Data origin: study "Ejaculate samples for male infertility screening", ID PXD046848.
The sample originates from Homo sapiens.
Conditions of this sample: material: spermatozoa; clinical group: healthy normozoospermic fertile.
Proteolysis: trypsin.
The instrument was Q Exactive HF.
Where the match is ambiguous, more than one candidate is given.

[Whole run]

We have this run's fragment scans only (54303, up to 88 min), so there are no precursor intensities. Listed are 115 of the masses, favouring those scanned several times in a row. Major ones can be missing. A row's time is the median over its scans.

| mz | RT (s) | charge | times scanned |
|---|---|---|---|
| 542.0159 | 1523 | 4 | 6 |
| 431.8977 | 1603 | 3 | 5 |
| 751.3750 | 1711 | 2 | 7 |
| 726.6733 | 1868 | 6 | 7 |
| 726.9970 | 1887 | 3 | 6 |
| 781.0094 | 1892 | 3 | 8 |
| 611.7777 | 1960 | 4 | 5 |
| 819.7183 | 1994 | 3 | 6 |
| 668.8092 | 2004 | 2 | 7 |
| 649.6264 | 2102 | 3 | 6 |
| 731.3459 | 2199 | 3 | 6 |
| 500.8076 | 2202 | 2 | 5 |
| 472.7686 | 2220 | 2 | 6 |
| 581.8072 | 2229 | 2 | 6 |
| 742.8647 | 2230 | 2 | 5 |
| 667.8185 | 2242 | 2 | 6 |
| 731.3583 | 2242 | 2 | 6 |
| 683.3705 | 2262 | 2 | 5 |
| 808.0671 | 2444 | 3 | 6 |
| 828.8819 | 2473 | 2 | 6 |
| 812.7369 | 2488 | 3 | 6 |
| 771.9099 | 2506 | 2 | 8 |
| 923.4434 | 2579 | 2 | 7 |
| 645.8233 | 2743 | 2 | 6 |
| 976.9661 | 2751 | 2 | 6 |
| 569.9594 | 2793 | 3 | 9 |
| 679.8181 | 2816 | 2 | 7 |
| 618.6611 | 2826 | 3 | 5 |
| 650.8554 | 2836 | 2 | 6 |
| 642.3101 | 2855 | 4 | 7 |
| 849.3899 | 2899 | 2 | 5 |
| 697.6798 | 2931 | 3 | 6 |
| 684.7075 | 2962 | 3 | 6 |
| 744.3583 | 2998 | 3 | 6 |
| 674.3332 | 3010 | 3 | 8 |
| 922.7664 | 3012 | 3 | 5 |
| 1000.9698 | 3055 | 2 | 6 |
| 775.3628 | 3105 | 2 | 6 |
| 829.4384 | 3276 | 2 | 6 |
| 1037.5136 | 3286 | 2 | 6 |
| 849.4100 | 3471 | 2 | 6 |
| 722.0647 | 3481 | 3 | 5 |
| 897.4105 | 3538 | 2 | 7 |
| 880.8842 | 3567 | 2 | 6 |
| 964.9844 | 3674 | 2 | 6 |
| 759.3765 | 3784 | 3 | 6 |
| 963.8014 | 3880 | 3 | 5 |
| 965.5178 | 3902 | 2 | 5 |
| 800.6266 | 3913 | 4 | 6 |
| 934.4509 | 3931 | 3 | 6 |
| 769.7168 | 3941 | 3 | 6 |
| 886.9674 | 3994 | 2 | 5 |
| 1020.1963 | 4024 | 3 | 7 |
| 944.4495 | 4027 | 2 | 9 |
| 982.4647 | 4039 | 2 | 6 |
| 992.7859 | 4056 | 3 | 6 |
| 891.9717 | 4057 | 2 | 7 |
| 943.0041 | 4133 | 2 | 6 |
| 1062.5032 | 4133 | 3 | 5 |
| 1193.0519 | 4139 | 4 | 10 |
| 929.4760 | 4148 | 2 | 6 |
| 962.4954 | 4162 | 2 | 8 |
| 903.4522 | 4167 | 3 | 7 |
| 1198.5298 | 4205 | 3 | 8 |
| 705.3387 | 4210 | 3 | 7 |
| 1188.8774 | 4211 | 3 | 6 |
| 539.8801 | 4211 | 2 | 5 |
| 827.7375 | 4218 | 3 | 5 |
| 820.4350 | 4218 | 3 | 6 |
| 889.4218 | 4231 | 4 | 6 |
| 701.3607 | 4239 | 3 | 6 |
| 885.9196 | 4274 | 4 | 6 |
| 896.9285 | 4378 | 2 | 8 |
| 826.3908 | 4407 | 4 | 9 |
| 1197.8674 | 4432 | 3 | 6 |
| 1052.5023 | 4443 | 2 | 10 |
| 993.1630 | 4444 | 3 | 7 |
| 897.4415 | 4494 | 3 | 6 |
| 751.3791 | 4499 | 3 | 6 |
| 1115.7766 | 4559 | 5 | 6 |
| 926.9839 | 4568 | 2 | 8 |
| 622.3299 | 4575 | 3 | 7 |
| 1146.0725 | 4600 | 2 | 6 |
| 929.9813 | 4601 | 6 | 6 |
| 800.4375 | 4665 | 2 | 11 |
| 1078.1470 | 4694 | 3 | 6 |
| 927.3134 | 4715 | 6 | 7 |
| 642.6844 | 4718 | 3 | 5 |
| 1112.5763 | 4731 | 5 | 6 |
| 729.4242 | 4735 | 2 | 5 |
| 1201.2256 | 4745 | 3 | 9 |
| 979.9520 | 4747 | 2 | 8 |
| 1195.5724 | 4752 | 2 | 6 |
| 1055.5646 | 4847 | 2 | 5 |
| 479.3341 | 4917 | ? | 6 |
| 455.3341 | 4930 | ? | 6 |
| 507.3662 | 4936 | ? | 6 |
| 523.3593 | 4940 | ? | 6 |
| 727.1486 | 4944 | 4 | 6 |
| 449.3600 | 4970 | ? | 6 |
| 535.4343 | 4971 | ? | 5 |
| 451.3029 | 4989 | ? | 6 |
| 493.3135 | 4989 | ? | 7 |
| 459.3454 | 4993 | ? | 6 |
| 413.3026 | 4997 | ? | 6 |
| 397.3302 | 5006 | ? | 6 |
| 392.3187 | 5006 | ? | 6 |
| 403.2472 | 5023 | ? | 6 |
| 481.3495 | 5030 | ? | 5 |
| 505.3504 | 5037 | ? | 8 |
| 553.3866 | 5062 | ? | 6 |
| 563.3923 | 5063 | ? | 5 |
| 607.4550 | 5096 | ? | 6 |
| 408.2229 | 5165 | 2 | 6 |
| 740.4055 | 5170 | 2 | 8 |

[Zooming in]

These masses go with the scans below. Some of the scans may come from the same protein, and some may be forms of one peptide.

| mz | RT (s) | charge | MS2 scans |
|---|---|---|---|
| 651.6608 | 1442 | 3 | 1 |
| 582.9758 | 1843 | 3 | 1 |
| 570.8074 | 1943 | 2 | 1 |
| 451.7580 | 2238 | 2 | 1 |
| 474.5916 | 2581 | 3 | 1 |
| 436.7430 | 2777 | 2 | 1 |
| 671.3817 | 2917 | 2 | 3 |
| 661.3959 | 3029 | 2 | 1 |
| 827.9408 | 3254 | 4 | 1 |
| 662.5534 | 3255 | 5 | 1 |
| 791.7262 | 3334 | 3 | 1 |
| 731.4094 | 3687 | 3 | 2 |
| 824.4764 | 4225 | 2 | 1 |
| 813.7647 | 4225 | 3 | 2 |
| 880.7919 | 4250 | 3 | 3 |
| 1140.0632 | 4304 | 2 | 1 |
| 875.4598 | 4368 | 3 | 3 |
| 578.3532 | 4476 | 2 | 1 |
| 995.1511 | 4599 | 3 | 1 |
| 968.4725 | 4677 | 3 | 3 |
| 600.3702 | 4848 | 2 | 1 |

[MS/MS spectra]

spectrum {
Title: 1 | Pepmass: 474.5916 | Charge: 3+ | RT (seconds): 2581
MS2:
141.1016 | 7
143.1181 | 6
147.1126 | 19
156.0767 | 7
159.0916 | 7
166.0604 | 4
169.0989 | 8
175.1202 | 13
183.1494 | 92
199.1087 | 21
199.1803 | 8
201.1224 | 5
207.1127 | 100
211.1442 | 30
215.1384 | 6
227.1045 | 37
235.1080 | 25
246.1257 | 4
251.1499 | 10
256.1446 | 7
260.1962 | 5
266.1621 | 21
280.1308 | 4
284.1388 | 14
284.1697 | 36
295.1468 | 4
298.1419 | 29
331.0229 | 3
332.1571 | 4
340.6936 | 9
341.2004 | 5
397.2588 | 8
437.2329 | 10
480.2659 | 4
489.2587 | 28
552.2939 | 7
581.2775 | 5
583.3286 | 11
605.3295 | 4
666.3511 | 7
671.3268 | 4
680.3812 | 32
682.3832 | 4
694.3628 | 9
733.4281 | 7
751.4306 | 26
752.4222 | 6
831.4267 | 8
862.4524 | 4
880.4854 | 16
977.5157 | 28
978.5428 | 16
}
Peak annotations:
* 147.1126 = y1 +K
* 284.1697 = y2 +H
* 397.2588 = y3 +I
* 583.3286 = y4 +W
* 680.3812 = y5 +P
* 340.6936 = y5^2
* 751.4306 = y6 +A
* 977.5157 = y8 +PE
* 489.2587 = y8^2
* 235.1080 = b2 +YA
* 332.1571 = b3 +P
* 671.3268 = b6 +LPE
* 862.4524 = y7-18
* 207.1127 = a2
* 183.1494 = int PL-28
* 211.1442 = int PL
* 251.1499 = int IH
* 256.1446 = int PW-28
* 284.1388 = int PW
* 437.2329 = int PLPE
* 159.0916 = Imm-W
Proposed peptides:
* YAPLPEAPWIHK	very strong

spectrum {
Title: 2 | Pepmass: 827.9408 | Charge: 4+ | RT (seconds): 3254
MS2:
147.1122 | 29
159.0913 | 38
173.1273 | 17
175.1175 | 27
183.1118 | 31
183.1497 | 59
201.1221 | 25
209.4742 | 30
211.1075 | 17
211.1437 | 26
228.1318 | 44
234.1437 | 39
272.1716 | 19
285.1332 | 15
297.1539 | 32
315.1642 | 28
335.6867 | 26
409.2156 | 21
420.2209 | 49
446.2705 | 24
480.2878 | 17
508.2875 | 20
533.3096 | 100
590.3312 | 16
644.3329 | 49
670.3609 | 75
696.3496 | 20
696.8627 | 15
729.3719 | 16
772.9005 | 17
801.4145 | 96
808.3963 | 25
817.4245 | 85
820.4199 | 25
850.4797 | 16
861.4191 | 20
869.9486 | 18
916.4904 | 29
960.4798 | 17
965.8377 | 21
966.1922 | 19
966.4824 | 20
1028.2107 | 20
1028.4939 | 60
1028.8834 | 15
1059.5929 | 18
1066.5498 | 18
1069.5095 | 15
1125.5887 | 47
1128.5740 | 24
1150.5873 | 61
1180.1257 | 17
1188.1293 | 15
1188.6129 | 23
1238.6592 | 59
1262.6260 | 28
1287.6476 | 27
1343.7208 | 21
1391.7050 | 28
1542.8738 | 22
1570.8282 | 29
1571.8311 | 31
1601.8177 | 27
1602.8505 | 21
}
Peak annotations:
* 175.1175 = y1 +R
* 446.2705 = y4 +LAS
* 533.3096 = y5 +S
* 670.3609 = y6 +H
* 335.6867 = y6^2
* 817.4245 = y7 +F
* 409.2156 = y7^2
* 916.4904 = y8 +V
* 1262.6260 = y12
* 1391.7050 = y13 +E
* 696.3496 = y13^2
* 1601.8177 = y15 +PI
* 801.4145 = y15^2
* 869.9486 = y16^2 +H
* 965.8377 = y26^3
* 228.1318 = b2 +LN
* 315.1642 = b3 +S
* 1570.8282 = b14
* 1188.6129 = y11-17
* 861.4191 = y16-17^2
* 211.1075 = b2-17
* 297.1539 = b3-18
* 1188.1293 = b22-18^2
* 173.1273 = int TV-28
* 183.1118 = int TV-18
* 183.1497 = int PL-28
* 201.1221 = int TV
* 211.1437 = int PL
* 285.1332 = int FH
* 1571.8311 = b14 iso1
Proposed peptides:
* LNSVQSSERPLFLVHPIEGSTTVFHSLASR	strong

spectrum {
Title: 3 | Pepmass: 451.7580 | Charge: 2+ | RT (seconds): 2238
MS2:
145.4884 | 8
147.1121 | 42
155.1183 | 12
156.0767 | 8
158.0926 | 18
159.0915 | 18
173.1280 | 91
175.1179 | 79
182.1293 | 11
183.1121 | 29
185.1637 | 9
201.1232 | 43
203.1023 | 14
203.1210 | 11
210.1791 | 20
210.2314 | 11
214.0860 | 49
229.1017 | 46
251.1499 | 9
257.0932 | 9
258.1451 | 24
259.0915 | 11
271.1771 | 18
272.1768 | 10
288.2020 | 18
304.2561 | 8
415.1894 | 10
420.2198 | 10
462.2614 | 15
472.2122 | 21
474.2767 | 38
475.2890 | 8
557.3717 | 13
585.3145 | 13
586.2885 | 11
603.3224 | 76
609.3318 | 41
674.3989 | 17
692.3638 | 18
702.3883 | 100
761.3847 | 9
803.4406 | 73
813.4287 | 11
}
Peak annotations:
* 175.1179 = y1 +R
* 288.2020 = y2 +L
* 474.2767 = y3 +W
* 603.3224 = y4 +E
* 702.3883 = y5 +V
* 803.4406 = y6 +T
* 201.1232 = b2 +VT
* 158.0926 = y1-17
* 271.1771 = y2-17
* 585.3145 = y4-18
* 586.2885 = y4-17
* 183.1121 = b2-18
* 173.1280 = a2
* 159.0915 = Imm-W
Proposed peptides:
* VTVEWLR	very strong

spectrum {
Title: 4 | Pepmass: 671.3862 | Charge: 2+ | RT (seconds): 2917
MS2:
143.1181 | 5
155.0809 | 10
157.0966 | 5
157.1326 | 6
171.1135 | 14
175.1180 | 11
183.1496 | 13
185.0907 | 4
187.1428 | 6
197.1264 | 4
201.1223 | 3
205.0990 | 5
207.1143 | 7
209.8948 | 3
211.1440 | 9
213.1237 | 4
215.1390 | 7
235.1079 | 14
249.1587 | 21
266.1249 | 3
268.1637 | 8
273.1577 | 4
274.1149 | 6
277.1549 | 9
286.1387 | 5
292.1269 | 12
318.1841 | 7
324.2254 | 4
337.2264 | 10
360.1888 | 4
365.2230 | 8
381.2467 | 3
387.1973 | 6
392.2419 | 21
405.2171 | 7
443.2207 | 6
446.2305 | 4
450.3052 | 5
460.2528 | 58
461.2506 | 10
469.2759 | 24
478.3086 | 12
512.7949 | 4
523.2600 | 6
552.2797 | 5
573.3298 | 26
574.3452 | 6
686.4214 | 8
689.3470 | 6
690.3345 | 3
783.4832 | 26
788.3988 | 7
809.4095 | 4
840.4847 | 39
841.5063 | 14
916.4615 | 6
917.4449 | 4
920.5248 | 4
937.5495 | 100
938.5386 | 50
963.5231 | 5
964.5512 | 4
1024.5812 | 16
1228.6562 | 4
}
Peak annotations:
* 175.1180 = y1 +R
* 460.2528 = y4 +PST
* 573.3298 = y5 +L
* 686.4214 = y6 +I
* 783.4832 = y7 +P
* 392.2419 = y7^2
* 840.4847 = y8 +G
* 937.5495 = y9 +P
* 469.2759 = y9^2
* 1024.5812 = y10 +S
* 512.7949 = y10^2
* 1228.6562 = y12 +GF
* 171.1135 = b2 +LG
* 318.1841 = b3 +F
* 405.2171 = b4 +S
* 443.2207 = y4-17
* 920.5248 = y9-17
* 387.1973 = b4-18
* 143.1181 = a2
* 155.0809 = int PG
* 157.0966 = int SP-28
* 183.1496 = int PI-28
* 185.0907 = int SP
* 205.0990 = int GF
* 207.1143 = int FS-28
* 211.1440 = int PI
* 235.1079 = int FS
* 286.1387 = int PST
Proposed peptides:
* LGFSPGPILPSTR	strong

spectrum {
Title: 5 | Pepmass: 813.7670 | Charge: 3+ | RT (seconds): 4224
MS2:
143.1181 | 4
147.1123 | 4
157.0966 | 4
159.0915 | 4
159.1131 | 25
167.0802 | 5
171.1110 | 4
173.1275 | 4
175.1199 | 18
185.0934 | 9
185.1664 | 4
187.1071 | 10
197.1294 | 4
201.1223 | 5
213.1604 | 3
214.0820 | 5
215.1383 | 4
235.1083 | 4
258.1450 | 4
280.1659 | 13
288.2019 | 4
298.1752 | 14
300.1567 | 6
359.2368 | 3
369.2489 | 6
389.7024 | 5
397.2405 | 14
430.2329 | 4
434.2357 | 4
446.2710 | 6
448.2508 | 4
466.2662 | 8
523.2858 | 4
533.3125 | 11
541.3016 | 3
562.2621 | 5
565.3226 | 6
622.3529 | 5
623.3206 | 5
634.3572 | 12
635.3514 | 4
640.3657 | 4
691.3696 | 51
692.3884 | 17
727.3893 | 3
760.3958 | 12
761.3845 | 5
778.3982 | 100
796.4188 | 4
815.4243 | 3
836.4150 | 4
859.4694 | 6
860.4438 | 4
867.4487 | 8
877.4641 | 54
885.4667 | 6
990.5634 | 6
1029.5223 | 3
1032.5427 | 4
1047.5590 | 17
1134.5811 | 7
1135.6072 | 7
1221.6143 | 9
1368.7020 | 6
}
Peak annotations:
* 175.1199 = y1 +R
* 288.2019 = y2 +L
* 359.2368 = y3 +A
* 446.2710 = y4 +S
* 533.3125 = y5 +S
* 634.3572 = y6 +T
* 691.3696 = y7 +G
* 778.3982 = y8 +S
* 389.7024 = y8^2
* 877.4641 = y9 +V
* 990.5634 = y10 +L
* 1047.5590 = y11 +G
* 1368.7020 = y14 +FSS
* 187.1071 = b2 +SV
* 640.3657 = b7
* 727.3893 = b8 +S
* 760.3958 = y8-18
* 761.3845 = y8-17
* 859.4694 = y9-18
* 860.4438 = y9-17
* 430.2329 = y9-18^2
* 466.2662 = b5-18
* 622.3529 = b7-18
* 159.1131 = a2
* 143.1181 = int GL-28
* 157.0966 = int VG
* 171.1110 = int GL
* 173.1275 = int SL-28
* 197.1294 = int VP
* 201.1223 = int SL
* 213.1604 = int LV
* 235.1083 = int FS
* 258.1450 = int SGL
* 280.1659 = int PSL-18
* 298.1752 = int PSL
* 397.2405 = int VPSL
Proposed peptides:
* SVPSLVGSVSSAFSSGLVSGTSSALR	very strong

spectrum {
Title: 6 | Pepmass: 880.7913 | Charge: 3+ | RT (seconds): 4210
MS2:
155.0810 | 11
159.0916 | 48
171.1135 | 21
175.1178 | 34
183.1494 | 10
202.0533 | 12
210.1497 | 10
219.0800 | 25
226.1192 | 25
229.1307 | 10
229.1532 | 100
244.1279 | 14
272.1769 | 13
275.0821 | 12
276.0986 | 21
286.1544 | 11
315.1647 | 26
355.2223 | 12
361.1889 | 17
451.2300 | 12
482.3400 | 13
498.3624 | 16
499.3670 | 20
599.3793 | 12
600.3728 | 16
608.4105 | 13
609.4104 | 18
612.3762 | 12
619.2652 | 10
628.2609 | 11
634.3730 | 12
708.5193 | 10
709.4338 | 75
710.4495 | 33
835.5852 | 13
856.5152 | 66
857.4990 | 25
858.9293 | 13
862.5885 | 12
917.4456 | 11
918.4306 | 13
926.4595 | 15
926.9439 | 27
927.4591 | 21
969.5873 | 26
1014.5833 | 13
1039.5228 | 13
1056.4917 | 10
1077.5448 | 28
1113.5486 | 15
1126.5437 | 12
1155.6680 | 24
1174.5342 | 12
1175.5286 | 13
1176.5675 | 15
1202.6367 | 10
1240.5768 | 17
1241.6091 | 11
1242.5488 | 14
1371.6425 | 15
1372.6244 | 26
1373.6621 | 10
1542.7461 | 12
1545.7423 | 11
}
Peak annotations:
* 175.1178 = y1 +R
* 612.3762 = y5
* 709.4338 = y6 +P
* 355.2223 = y6^2
* 856.5152 = y7 +F
* 969.5873 = y8 +I
* 1155.6680 = y9 +W
* 219.0800 = b2 +AM(ox)
* 276.0986 = b3 +G
* 1202.6367 = y21-18^2
* 155.0810 = b2-64
* 628.2609 = b12-18^2
* 159.0916 = Imm-W
Proposed peptides:
* AM(ox)GINNTHTDTTIVWIFPPQVLR	strong

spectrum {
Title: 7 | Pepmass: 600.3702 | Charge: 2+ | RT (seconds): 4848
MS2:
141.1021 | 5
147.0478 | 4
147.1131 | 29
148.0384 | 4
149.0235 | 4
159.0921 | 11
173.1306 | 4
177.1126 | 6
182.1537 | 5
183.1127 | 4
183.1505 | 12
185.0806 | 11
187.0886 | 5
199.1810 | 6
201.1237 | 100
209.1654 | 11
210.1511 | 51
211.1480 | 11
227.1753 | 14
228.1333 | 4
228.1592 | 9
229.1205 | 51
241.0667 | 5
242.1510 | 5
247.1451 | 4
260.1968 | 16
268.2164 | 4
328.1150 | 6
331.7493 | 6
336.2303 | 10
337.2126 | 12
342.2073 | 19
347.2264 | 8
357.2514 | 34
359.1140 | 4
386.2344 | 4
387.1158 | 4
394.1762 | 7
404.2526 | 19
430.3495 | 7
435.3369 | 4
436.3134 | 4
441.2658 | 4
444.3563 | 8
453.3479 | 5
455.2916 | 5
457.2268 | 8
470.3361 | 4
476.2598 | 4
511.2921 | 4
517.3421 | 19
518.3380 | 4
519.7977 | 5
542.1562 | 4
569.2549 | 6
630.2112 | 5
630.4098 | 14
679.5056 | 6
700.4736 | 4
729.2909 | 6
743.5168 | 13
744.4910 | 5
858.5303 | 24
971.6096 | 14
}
Peak annotations:
* 147.1131 = y1 +K
* 260.1968 = y2 +L
* 347.2264 = y3 +S
* 404.2526 = y4 +G
* 517.3421 = y5 +L
* 630.4098 = y6 +L
* 743.5168 = y7 +L
* 858.5303 = y8 +D
* 971.6096 = y9 +L
* 229.1205 = b2 +DL
* 342.2073 = b3 +L
* 457.2268 = b4 +D
* 386.2344 = y4-18
* 201.1237 = a2
* 199.1810 = int LL-28
* 227.1753 = int LL
Proposed peptides:
* DLLDLLLGSLK	strong

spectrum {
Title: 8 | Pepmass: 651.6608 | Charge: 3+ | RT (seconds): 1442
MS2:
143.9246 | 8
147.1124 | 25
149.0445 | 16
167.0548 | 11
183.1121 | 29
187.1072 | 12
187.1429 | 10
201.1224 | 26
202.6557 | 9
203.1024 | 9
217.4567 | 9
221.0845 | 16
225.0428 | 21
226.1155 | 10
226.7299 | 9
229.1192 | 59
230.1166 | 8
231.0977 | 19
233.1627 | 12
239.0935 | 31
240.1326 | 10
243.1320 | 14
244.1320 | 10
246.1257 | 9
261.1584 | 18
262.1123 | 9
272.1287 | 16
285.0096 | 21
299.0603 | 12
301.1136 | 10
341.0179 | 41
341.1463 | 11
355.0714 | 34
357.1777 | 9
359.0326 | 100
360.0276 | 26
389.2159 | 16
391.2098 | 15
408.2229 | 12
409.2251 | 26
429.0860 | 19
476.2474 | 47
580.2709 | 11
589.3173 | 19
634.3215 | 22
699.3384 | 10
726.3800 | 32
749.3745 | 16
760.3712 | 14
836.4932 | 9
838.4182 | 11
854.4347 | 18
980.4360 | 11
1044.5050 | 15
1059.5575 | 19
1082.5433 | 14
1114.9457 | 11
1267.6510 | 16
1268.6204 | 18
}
Peak annotations:
* 147.1124 = y1 +K
* 389.2159 = y3 +NQ
* 476.2474 = y4 +S
* 726.3800 = y6 +HI
* 854.4347 = y7 +Q
* 1082.5433 = y9 +DL
* 1267.6510 = y11 +GQ
* 634.3215 = y11^2
* 749.3745 = y13^2 +TE
* 229.1192 = b2 +LD
* 230.1166 = y4-17^2
* 201.1224 = a2
* 301.1136 = int GQD
* 357.1777 = int QDL
Proposed peptides:
* LDVGATEGQDLQHISNQK	very strong

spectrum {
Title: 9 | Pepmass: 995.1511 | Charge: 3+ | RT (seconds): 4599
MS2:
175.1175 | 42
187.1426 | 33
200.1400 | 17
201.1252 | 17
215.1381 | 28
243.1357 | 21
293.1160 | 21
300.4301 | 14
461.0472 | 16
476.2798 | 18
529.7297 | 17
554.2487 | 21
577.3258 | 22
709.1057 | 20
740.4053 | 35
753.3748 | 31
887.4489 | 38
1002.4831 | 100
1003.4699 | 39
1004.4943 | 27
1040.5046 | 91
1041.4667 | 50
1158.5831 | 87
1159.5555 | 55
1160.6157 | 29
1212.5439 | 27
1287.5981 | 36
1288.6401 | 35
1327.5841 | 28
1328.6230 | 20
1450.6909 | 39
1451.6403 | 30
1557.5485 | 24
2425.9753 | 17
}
Peak annotations:
* 175.1175 = y1 +R
* 476.2798 = y4 +SIT
* 577.3258 = y5 +T
* 740.4053 = y6 +Y
* 887.4489 = y7 +F
* 1002.4831 = y8 +D
* 1158.5831 = y10 +GV
* 1287.5981 = y11 +E
* 1450.6909 = y12 +Y
* 1004.4943 = y17^2
* 215.1381 = b2 +TL
* 187.1426 = a2
Proposed peptides:
* TLSSSTQASIEIDSLYEGVDFYTSITR	strong

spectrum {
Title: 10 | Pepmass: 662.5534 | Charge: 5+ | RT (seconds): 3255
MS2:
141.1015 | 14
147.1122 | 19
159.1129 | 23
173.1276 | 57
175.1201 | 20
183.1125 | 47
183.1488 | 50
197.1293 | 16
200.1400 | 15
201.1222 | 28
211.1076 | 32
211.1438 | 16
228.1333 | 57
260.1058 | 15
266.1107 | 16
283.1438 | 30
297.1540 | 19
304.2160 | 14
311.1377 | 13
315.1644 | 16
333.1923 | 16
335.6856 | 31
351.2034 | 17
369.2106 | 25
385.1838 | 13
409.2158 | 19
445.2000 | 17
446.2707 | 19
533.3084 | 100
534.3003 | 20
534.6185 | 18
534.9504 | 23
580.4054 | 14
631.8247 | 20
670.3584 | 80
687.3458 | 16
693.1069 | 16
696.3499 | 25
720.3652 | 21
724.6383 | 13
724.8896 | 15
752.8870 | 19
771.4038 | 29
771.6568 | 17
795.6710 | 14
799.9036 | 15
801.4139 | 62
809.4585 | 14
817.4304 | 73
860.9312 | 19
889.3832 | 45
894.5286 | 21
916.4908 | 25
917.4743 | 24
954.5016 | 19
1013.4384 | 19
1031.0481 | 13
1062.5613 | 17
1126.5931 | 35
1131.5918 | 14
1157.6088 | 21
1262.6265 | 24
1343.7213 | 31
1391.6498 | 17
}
The same neutral mass as scan 2, in a different charge state and at about the same time. Recurring here: scan 2's y6, y6^2, y7, y7^2, y8, y12, y13^2 and y15^2.
Peak annotations:
* 175.1201 = y1 +R
* 333.1923 = y3 +AS
* 446.2707 = y4 +L
* 533.3084 = y5 +S
* 670.3584 = y6 +H
* 335.6856 = y6^2
* 817.4304 = y7 +F
* 409.2158 = y7^2
* 916.4908 = y8 +V
* 1262.6265 = y12
* 631.8247 = y12^2
* 696.3499 = y13^2 +E
* 752.8870 = y14^2 +I
* 801.4139 = y15^2 +P
* 534.6185 = y15^3
* 228.1333 = b2 +LN
* 315.1644 = b3 +S
* 687.3458 = y13-18^2
* 860.9312 = y16-18^2
* 211.1076 = b2-17
* 297.1540 = b3-18
* 200.1400 = a2
* 173.1276 = int TV-28
* 183.1125 = int TV-18
* 183.1488 = int PL-28
* 201.1222 = int TV
* 211.1438 = int PL
* 534.9504 = y15^3 iso1
Proposed peptides:
* LNSVQSSERPLFLVHPIEGSTTVFHSLASR	strong

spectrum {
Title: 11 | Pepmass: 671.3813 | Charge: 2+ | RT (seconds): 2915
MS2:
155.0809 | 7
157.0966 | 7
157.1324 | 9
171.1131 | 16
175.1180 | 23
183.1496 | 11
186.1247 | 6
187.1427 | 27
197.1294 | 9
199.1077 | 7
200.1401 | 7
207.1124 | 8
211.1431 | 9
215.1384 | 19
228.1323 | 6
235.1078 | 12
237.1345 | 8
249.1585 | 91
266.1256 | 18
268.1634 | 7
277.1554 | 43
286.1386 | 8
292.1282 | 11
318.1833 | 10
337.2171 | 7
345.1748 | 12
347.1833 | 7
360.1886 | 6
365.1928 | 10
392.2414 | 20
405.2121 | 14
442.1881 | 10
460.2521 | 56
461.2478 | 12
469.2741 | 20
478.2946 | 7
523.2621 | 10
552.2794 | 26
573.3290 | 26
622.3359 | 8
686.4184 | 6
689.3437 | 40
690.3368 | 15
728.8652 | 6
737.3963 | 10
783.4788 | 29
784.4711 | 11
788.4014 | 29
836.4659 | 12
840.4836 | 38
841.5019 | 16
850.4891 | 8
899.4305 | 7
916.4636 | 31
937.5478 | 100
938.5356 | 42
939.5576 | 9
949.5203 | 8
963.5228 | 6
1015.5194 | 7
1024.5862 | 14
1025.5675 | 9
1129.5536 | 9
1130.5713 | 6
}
The same precursor as scan 4 and at about the same time. Recurring here: that scan's y5, y6, y7, y7^2, y8, y9, y9^2 and y10.
Peak annotations:
* 175.1180 = y1 +R
* 460.2521 = y4 +PST
* 573.3290 = y5 +L
* 686.4184 = y6 +I
* 783.4788 = y7 +P
* 392.2414 = y7^2
* 840.4836 = y8 +G
* 937.5478 = y9 +P
* 469.2741 = y9^2
* 1024.5862 = y10 +S
* 171.1131 = b2 +LG
* 318.1833 = b3 +F
* 405.2121 = b4 +S
* 268.1634 = int GPI
* 286.1386 = int PST
* 292.1282 = int GFS
Proposed peptides:
* LGFSPGPILPSTR	very strong

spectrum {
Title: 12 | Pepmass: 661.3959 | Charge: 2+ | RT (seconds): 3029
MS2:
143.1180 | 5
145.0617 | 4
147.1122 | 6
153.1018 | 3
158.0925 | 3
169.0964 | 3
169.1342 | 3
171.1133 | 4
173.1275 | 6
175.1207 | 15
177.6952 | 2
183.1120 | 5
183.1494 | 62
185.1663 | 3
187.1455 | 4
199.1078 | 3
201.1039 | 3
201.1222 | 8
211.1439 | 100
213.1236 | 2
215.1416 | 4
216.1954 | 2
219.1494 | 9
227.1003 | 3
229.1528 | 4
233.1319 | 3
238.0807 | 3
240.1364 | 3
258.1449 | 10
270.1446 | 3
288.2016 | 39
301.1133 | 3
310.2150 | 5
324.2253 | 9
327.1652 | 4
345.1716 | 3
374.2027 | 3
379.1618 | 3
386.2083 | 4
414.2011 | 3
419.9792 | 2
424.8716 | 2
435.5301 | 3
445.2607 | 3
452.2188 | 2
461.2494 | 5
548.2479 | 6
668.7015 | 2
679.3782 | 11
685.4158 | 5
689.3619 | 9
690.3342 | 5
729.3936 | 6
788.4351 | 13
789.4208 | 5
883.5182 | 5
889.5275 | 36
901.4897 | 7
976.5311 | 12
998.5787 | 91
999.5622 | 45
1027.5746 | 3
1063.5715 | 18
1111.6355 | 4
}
Peak annotations: none made
Proposed peptides: no reliable match

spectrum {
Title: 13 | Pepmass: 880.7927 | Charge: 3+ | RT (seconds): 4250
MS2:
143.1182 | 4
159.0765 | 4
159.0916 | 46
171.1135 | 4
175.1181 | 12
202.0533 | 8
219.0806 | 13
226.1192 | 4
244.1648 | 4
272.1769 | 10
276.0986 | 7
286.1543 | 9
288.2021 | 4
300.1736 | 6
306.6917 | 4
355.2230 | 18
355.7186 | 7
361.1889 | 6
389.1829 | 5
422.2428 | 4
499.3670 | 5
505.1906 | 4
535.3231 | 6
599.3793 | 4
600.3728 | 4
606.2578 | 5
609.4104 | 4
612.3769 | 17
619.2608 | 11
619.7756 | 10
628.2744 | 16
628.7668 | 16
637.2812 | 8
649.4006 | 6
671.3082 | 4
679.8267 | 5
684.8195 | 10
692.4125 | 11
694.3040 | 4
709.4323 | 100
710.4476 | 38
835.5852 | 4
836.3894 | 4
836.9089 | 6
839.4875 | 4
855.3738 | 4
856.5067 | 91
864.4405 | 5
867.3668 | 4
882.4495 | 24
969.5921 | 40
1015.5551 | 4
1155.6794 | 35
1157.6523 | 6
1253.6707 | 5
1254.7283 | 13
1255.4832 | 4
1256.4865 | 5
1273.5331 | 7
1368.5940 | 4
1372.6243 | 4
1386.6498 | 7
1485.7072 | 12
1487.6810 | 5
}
Same precursor as scan 6. Shared peaks include scan 6's b3, y1, y5, y6, y6^2, y7, y8 and y9.
Peak annotations:
* 175.1181 = y1 +R
* 288.2021 = y2 +L
* 612.3769 = y5 +PQV
* 306.6917 = y5^2
* 709.4323 = y6 +P
* 355.2230 = y6^2
* 856.5067 = y7 +F
* 969.5921 = y8 +I
* 1155.6794 = y9 +W
* 1254.7283 = y10 +V
* 219.0806 = b2 +AM(ox)
* 276.0986 = b3 +G
* 389.1829 = b4 +I
* 855.3738 = b8
* 1273.5331 = b12
* 637.2812 = b12^2
* 1386.6498 = b13 +I
* 1485.7072 = b14 +V
* 836.3894 = b15^2 +W
* 692.4125 = y6-17
* 839.4875 = y7-17
* 628.2744 = b12-18^2
* 628.7668 = b12-17^2
* 1368.5940 = b13-18
* 684.8195 = b13-18^2
* 361.1889 = a4
* 143.1182 = int GI-28
* 171.1135 = int GI
* 226.1192 = int PQ
* 286.1543 = int VW
* 535.3231 = int PPQVL
* 159.0916 = Imm-W
Proposed peptides:
* AM(ox)GINNTHTDTTIVWIFPPQVLR	very strong

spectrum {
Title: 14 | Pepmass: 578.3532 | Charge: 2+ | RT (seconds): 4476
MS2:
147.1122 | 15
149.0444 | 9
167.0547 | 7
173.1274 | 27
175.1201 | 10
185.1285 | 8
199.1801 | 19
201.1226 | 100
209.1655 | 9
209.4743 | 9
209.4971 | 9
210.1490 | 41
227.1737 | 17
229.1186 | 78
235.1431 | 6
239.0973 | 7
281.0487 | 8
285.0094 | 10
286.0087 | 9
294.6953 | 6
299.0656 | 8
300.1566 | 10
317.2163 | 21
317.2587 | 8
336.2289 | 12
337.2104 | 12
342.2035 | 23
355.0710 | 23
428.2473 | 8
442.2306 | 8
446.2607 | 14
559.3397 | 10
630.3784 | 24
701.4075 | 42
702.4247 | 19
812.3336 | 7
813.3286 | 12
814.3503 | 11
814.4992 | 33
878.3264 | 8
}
Peak annotations:
* 147.1122 = y1 +K
* 317.2163 = y3 +GL
* 446.2607 = y4 +E
* 559.3397 = y5 +L
* 630.3784 = y6 +A
* 701.4075 = y7 +A
* 814.4992 = y8 +L
* 229.1186 = b2 +DL
* 342.2035 = b3 +L
* 428.2473 = y4-18
* 201.1226 = a2
* 185.1285 = int LA
* 199.1801 = int LL-28
* 227.1737 = int LL
* 300.1566 = int LEG
Proposed peptides:
* DLLLAALEGLK	very strong

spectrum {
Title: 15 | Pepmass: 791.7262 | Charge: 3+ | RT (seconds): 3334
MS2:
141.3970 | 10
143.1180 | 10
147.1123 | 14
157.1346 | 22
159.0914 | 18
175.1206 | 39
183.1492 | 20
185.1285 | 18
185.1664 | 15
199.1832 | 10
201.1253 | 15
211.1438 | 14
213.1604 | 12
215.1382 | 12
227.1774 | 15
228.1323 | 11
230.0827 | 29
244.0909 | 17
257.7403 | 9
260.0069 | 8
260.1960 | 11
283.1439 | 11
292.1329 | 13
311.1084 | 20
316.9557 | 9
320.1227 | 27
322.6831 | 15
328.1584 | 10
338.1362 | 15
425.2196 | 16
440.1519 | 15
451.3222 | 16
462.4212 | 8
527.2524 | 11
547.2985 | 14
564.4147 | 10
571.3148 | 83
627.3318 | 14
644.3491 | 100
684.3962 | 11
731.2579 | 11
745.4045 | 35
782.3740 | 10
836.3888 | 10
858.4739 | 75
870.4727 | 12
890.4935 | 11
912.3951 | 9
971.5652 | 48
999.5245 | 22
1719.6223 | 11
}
Peak annotations:
* 175.1206 = y1 +R
* 547.2985 = y5
* 644.3491 = y6 +P
* 322.6831 = y6^2
* 745.4045 = y7 +T
* 858.4739 = y8 +L
* 971.5652 = y9 +I
* 311.1084 = b2 +YM(ox)
* 440.1519 = b3 +E
* 731.2579 = b5 +YQ
* 627.3318 = y6-17
Proposed peptides:
* YM(ox)EYQLTNENVILTPGPAFR with an M+1 precursor	strong

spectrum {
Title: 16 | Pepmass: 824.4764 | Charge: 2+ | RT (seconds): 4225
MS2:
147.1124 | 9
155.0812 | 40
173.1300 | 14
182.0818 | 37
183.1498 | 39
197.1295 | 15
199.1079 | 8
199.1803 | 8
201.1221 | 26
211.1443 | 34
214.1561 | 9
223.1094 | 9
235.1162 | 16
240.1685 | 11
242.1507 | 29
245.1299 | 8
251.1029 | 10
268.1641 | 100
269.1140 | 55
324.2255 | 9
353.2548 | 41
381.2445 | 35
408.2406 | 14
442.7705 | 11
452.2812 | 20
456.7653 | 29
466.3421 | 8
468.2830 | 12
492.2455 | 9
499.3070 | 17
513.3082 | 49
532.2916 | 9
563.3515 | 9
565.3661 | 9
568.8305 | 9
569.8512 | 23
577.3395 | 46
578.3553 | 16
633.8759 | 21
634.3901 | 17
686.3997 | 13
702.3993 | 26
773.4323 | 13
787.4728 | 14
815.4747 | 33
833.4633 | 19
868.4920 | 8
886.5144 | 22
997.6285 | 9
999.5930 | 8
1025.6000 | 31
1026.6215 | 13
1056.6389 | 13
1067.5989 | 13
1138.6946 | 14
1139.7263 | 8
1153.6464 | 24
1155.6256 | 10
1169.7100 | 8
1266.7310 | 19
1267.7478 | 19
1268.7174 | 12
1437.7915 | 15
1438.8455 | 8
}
Peak annotations:
* 182.0818 = y1 +Y
* 269.1140 = y2 +S
* 833.4633 = y7
* 1067.5989 = y9 +PH
* 1437.7915 = y13
* 211.1443 = b2 +IP
* 268.1641 = b3 +G
* 381.2445 = b4 +L
* 815.4747 = b8
* 408.2406 = b8^2
* 456.7653 = b9^2 +P
* 1025.6000 = b10 +L
* 513.3082 = b10^2
* 1138.6946 = b11 +L
* 569.8512 = b11^2
* 633.8759 = b12^2 +Q
* 251.1029 = y2-18
* 492.2455 = y4-18
* 563.3515 = b6-18
* 183.1498 = a2
* 240.1685 = a3
* 353.2548 = a4
* 155.0812 = int PG
* 201.1221 = int LS
* 214.1561 = int LQ-28
* 235.1162 = int PH
* 242.1507 = int LQ
* 324.2255 = int PLL
* 452.2812 = int PLLQ
* 468.2830 = int PGLLS
* 565.3661 = int PLLQL
* 686.3997 = int PHPLLQ
Proposed peptides:
* IPGLLSPHPLLQLSY	very strong

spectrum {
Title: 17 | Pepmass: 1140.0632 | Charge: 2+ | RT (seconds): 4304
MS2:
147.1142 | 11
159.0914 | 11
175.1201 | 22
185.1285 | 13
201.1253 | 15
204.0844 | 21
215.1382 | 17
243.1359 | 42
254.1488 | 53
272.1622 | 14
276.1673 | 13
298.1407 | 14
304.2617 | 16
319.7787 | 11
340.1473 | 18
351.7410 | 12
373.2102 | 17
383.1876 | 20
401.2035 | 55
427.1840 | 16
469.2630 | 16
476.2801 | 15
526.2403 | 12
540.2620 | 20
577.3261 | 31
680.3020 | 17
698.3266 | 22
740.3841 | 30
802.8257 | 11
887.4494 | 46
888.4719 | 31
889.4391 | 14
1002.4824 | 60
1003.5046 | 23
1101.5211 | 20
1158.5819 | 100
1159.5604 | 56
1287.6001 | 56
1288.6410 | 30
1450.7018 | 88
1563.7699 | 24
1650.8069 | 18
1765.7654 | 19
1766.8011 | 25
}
Relative to scan 9, this peptide measures about 704.32 Da lighter. The peaks in common include that scan's y1, y4, y5, y7, y8, y10, y11 and y12.
Peak annotations:
* 175.1201 = y1 +R
* 276.1673 = y2 +T
* 476.2801 = y4 +SI
* 577.3261 = y5 +T
* 740.3841 = y6 +Y
* 887.4494 = y7 +F
* 1002.4824 = y8 +D
* 1158.5819 = y10 +GV
* 1287.6001 = y11 +E
* 1450.7018 = y12 +Y
* 1563.7699 = y13 +L
* 1650.8069 = y14 +S
* 272.1622 = b3 +ASI
* 401.2035 = b4 +E
* 254.1488 = b3-18
* 383.1876 = b4-18
* 698.3266 = b7-18
* 373.2102 = a4
* 201.1253 = int SI
* 215.1382 = int IT
* 243.1359 = int IE
Proposed peptides:
* ASIEIDSLYEGVDFYTSITR	very strong

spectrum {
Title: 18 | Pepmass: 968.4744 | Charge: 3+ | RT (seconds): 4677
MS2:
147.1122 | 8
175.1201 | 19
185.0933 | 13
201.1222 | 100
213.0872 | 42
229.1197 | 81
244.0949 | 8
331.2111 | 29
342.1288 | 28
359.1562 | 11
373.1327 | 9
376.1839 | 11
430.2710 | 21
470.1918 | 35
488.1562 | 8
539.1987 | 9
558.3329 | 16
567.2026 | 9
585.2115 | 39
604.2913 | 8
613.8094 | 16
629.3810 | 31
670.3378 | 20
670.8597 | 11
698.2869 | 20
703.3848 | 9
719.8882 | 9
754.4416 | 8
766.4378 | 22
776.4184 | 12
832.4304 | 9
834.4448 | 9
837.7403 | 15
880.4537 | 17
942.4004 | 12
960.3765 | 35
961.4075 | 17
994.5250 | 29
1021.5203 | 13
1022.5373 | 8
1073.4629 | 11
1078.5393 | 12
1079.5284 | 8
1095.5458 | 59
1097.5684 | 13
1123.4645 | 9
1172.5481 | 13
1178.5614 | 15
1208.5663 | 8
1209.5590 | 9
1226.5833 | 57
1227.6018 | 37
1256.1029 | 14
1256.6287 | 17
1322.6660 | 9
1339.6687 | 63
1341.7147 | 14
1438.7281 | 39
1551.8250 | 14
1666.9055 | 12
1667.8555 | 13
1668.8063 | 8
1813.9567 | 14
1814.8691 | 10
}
Peak annotations:
* 175.1201 = y1 +R
* 331.2111 = y3 +GV
* 430.2710 = y4 +V
* 558.3329 = y5 +Q
* 629.3810 = y6 +A
* 766.4378 = y7 +H
* 880.4537 = y8 +N
* 994.5250 = y9 +N
* 1095.5458 = y10 +T
* 1226.5833 = y11 +M
* 613.8094 = y11^2
* 1339.6687 = y12 +L
* 670.3378 = y12^2
* 1438.7281 = y13 +V
* 719.8882 = y13^2
* 1551.8250 = y14 +I
* 776.4184 = y14^2
* 1813.9567 = y16 +FD
* 1021.5203 = y18^2 +DL
* 1256.1029 = y22^2
* 837.7403 = y22^3
* 229.1197 = b2 +DL
* 1078.5393 = y10-17
* 1208.5663 = y11-18
* 1209.5590 = y11-17
* 1322.6660 = y12-17
* 201.1222 = a2
* 213.0872 = int PD
* 342.1288 = int PDE
* 373.1327 = int DEQ
* 376.1839 = int DLF
* 488.1562 = int DEQD
* 585.2115 = int PDEQD
Proposed peptides:
* DLYPDEQDLFDIVLMTNNHAQVGVR with an M+1 precursor	very strong

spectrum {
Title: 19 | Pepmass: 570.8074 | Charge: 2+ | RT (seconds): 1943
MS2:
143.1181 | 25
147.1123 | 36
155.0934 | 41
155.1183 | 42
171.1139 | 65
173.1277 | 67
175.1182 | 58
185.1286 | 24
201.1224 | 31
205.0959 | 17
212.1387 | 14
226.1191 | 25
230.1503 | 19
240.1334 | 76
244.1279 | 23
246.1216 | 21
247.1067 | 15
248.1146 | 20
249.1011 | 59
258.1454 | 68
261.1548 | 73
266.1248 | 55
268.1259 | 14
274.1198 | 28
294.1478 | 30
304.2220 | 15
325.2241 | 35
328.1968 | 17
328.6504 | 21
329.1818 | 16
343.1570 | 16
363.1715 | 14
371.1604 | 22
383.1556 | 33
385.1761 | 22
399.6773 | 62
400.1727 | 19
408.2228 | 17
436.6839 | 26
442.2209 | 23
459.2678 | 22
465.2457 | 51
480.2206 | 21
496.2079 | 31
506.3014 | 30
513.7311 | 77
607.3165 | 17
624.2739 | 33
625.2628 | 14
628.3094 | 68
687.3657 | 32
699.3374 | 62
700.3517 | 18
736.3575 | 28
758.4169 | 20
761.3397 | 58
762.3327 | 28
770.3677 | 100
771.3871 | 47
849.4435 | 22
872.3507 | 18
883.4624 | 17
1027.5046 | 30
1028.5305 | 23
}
Peak annotations:
* 147.1123 = y1 +K
* 261.1548 = y2 +N
* 408.2228 = y3 +F
* 465.2457 = y4 +G
* 628.3094 = y5 +Y
* 699.3374 = y6 +A
* 883.4624 = y8 +IA
* 1027.5046 = y10 +GS
* 171.1139 = b2 +LG
* 258.1454 = b3 +S
* 244.1279 = y2-17
* 240.1334 = b3-18
* 143.1181 = a2
* 230.1503 = a3
* 329.1818 = int GSIA
Proposed peptides:
* LGSIAAYGFNK	very strong

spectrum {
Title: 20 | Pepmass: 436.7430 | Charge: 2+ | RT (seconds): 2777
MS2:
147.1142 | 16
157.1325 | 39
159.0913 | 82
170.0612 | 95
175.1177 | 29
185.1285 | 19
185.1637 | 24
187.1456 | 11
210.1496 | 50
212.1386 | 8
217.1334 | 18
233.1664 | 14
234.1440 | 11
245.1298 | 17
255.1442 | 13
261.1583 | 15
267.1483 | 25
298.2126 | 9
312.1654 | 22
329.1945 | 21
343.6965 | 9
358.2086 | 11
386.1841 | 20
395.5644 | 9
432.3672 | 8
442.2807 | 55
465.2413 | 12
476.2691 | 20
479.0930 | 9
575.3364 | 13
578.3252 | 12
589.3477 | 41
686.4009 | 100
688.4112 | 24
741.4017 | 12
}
Peak annotations:
* 175.1177 = y1 +R
* 329.1945 = y3 +GP
* 442.2807 = y4 +L
* 589.3477 = y5 +F
* 686.4009 = y6 +P
* 255.1442 = y2-17
* 312.1654 = y3-17
* 217.1334 = int PF-28
* 233.1664 = int FL-28
* 245.1298 = int PF
* 261.1583 = int FL
* 159.0913 = Imm-W
Proposed peptides:
* WPFLGPR	very strong

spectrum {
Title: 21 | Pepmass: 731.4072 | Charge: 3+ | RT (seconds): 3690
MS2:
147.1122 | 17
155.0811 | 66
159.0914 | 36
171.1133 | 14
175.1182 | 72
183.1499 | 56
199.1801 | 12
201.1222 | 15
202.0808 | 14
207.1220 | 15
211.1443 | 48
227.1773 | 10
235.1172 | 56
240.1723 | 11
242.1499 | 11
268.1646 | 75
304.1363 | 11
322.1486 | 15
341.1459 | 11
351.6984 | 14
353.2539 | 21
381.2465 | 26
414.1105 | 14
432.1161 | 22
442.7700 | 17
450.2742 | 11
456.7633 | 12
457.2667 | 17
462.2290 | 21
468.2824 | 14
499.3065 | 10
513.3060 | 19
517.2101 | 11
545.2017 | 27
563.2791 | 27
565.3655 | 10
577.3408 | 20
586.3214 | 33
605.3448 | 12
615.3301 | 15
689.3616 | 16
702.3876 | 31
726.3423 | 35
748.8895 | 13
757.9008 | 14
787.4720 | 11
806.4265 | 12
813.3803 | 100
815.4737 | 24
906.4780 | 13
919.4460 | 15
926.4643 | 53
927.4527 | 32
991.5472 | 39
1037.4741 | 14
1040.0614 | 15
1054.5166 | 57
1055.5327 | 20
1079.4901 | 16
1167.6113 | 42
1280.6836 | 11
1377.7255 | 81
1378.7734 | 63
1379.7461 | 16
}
Relative to scan 16, this peptide measures about 544.26 Da heavier. Shared peaks include that scan's b2, b3, b4, b8, b9^2 and b10^2. Shifted by that mass: that scan's y1 to 726.3423 (y6 here), y2 to 813.3803 (y7 here), y7 to 1377.7255 (y12 here).
Peak annotations:
* 175.1182 = y1 +R
* 462.2290 = y4 +ATD
* 563.2791 = y5 +T
* 726.3423 = y6 +Y
* 813.3803 = y7 +S
* 926.4643 = y8 +L
* 1054.5166 = y9 +Q
* 1167.6113 = y10 +L
* 1280.6836 = y11 +L
* 1377.7255 = y12 +P
* 689.3616 = y12^2
* 757.9008 = y13^2 +H
* 806.4265 = y14^2 +P
* 906.4780 = y16^2 +LS
* 991.5472 = y18^2 +GL
* 1040.0614 = y19^2 +P
* 211.1443 = b2 +IP
* 268.1646 = b3 +G
* 381.2465 = b4 +L
* 815.4737 = b8
* 456.7633 = b9^2 +P
* 513.3060 = b10^2 +L
* 1037.4741 = y9-17
* 748.8895 = y13-18^2
* 183.1499 = a2
* 240.1723 = a3
* 353.2539 = a4
* 155.0811 = int PG
* 171.1133 = int GL
* 201.1222 = int LS
* 207.1220 = int PH-28
* 235.1172 = int PH
* 242.1499 = int LQ
* 322.1486 = int SPH
* 468.2824 = int PGLLS
* 565.3655 = int PLLQL
Proposed peptides:
* IPGLLSPHPLLQLSYTATDR	very strong

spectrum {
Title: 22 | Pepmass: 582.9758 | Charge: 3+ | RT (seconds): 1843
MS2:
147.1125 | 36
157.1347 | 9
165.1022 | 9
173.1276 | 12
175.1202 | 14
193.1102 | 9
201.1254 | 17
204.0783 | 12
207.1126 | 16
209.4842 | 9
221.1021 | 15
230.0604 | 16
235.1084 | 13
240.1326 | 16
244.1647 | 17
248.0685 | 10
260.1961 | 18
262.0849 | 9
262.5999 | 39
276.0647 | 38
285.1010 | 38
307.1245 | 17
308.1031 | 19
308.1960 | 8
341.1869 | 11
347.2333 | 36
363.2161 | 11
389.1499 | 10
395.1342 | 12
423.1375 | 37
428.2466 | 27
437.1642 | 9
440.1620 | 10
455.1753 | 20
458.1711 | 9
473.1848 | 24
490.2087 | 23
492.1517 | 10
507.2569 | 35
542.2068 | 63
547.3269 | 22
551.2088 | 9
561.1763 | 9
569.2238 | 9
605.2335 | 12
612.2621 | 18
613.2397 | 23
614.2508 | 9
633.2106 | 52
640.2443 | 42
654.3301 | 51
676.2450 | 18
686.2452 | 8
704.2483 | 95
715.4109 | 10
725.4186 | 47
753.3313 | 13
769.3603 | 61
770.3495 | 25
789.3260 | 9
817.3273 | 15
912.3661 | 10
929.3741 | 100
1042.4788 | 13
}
Peak annotations:
* 147.1125 = y1 +K
* 244.1647 = y2 +P
* 428.2466 = y4 +PS
* 725.4186 = y7 +PSL
* 363.2161 = y7^2
* 240.1326 = b2-18
* 547.3269 = b5-18
* 715.4109 = b7-18
Proposed peptides:
* EKPPLPAC(cam)EPSLPSPK	strong
Another precursor seems to contribute: HM(ox)STC(cam)ALC(cam)DFC(cam)SLK (3+), giving y2 260.1961, b2 285.1010, y4 507.2569, b5 633.2106, y5 654.3301, b6 704.2483, b7 817.3273

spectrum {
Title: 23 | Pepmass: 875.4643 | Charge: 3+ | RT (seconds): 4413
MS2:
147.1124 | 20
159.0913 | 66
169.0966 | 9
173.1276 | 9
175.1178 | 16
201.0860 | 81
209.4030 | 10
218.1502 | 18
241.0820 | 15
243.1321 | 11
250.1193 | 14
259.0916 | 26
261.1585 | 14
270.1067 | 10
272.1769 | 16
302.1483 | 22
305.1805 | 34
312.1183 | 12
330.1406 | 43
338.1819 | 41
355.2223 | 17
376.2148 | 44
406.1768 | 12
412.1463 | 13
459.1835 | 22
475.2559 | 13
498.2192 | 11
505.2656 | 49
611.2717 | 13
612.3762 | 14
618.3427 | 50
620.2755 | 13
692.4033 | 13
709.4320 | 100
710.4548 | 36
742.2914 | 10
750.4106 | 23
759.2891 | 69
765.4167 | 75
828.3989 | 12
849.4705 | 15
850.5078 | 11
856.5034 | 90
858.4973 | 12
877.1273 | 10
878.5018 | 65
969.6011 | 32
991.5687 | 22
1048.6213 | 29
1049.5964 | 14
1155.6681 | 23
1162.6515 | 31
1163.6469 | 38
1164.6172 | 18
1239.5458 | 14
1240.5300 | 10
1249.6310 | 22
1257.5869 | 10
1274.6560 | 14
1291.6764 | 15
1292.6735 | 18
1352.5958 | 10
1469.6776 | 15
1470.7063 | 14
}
Relative to scan 6, the neutral mass is about 15.98 Da lighter. Shared peaks include that scan's y1, y5, y6, y6^2, y7, y8 and y9.
Peak annotations:
* 175.1178 = y1 +R
* 612.3762 = y5
* 709.4320 = y6 +P
* 355.2223 = y6^2
* 856.5034 = y7 +F
* 969.6011 = y8 +I
* 1155.6681 = y9 +W
* 1469.6776 = b14
* 828.3989 = b15^2 +W
* 692.4033 = y6-17
* 1239.5458 = b12-18
* 1240.5300 = b12-17
* 620.2755 = b12-18^2
* 330.1406 = int NNT
* 159.0913 = Imm-W
Proposed peptides:
* AMGINNTHTDTTIVWIFPPQVLR	strong

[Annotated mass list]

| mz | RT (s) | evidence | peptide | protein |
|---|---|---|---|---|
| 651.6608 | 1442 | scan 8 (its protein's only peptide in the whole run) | LDVGATEGQDLQHISNQK | DRICH1 (rests on one peptide) |
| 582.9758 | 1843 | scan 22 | EKPPLPAC(cam)EPSLPSPK | CYLC1 |
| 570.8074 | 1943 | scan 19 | LGSIAAYGFNK | NT5C1B |
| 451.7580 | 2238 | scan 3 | VTVEWLR | LEFTY1 (or a close relative) |
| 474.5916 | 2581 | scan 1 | YAPLPEAPWIHK | CYLC1 |
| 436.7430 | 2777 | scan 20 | WPFLGPR | LEFTY1 (or a close relative) |
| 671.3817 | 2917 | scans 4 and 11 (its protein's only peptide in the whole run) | LGFSPGPILPSTR | LEMD1 (rests on one peptide) |
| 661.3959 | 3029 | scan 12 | not assigned | - |
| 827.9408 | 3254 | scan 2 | LNSVQSSERPLFLVHPIEGSTTVFHSLASR | FASN |
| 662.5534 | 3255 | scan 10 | LNSVQSSERPLFLVHPIEGSTTVFHSLASR | FASN |
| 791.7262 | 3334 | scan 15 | YM(ox)EYQLTNENVILTPGPAFR with an M+1 precursor | NT5C1B |
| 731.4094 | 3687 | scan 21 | IPGLLSPHPLLQLSYTATDR | FASN |
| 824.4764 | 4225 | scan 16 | IPGLLSPHPLLQLSY | FASN |
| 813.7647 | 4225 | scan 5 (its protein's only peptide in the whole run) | SVPSLVGSVSSAFSSGLVSGTSSALR | TEX44 (rests on one peptide) |
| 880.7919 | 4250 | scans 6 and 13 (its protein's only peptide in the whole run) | AM(ox)GINNTHTDTTIVWIFPPQVLR | P3R3URF (rests on one peptide) |
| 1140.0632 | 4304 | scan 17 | ASIEIDSLYEGVDFYTSITR | HSPA2 |
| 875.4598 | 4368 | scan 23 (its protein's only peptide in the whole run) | AMGINNTHTDTTIVWIFPPQVLR | P3R3URF (rests on one peptide) |
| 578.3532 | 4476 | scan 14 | DLLLAALEGLK | MROH7 |
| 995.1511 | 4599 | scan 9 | TLSSSTQASIEIDSLYEGVDFYTSITR | HSPA2 |
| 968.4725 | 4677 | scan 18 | DLYPDEQDLFDIVLMTNNHAQVGVR with an M+1 precursor | NT5C1B |
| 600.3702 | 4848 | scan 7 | DLLDLLLGSLK | MROH7 |

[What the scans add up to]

- Scans 1 and 22: 2 peptides of Cylicin-1 (CYLC1, P35663). These scans cover residues 605-620 and 638-649 of its 651 residues.
- Scans 2, 10, 16 and 21: 3 peptides of Fatty acid synthase (FASN, P49327). These scans cover residues 1256-1275 and 2234-2263 of its 2511 residues.
- Scans 3 and 20: 2 peptides of Left-right determination factor 1 (LEFTY1, O75610). These scans cover residues 145-151 and 308-314 of its 366 residues. Each could also come from a close relative.
- Scans 7 and 14: 2 peptides of Maestro heat-like repeat-containing protein family member 7 (MROH7, Q68CQ1). These scans cover residues 696-706 and 814-824 of its 1323 residues.
- Scans 9 and 17: 2 peptides of Heat shock-related 70 kDa protein 2 (HSPA2, P54652). These scans cover residues 276-302 of its 639 residues.
- Scans 15, 18 and 19: 3 peptides of Cytosolic 5'-nucleotidase 1B (NT5C1B, Q96P26). These scans cover residues 335-354, 368-392 and 596-606 of its 610 residues.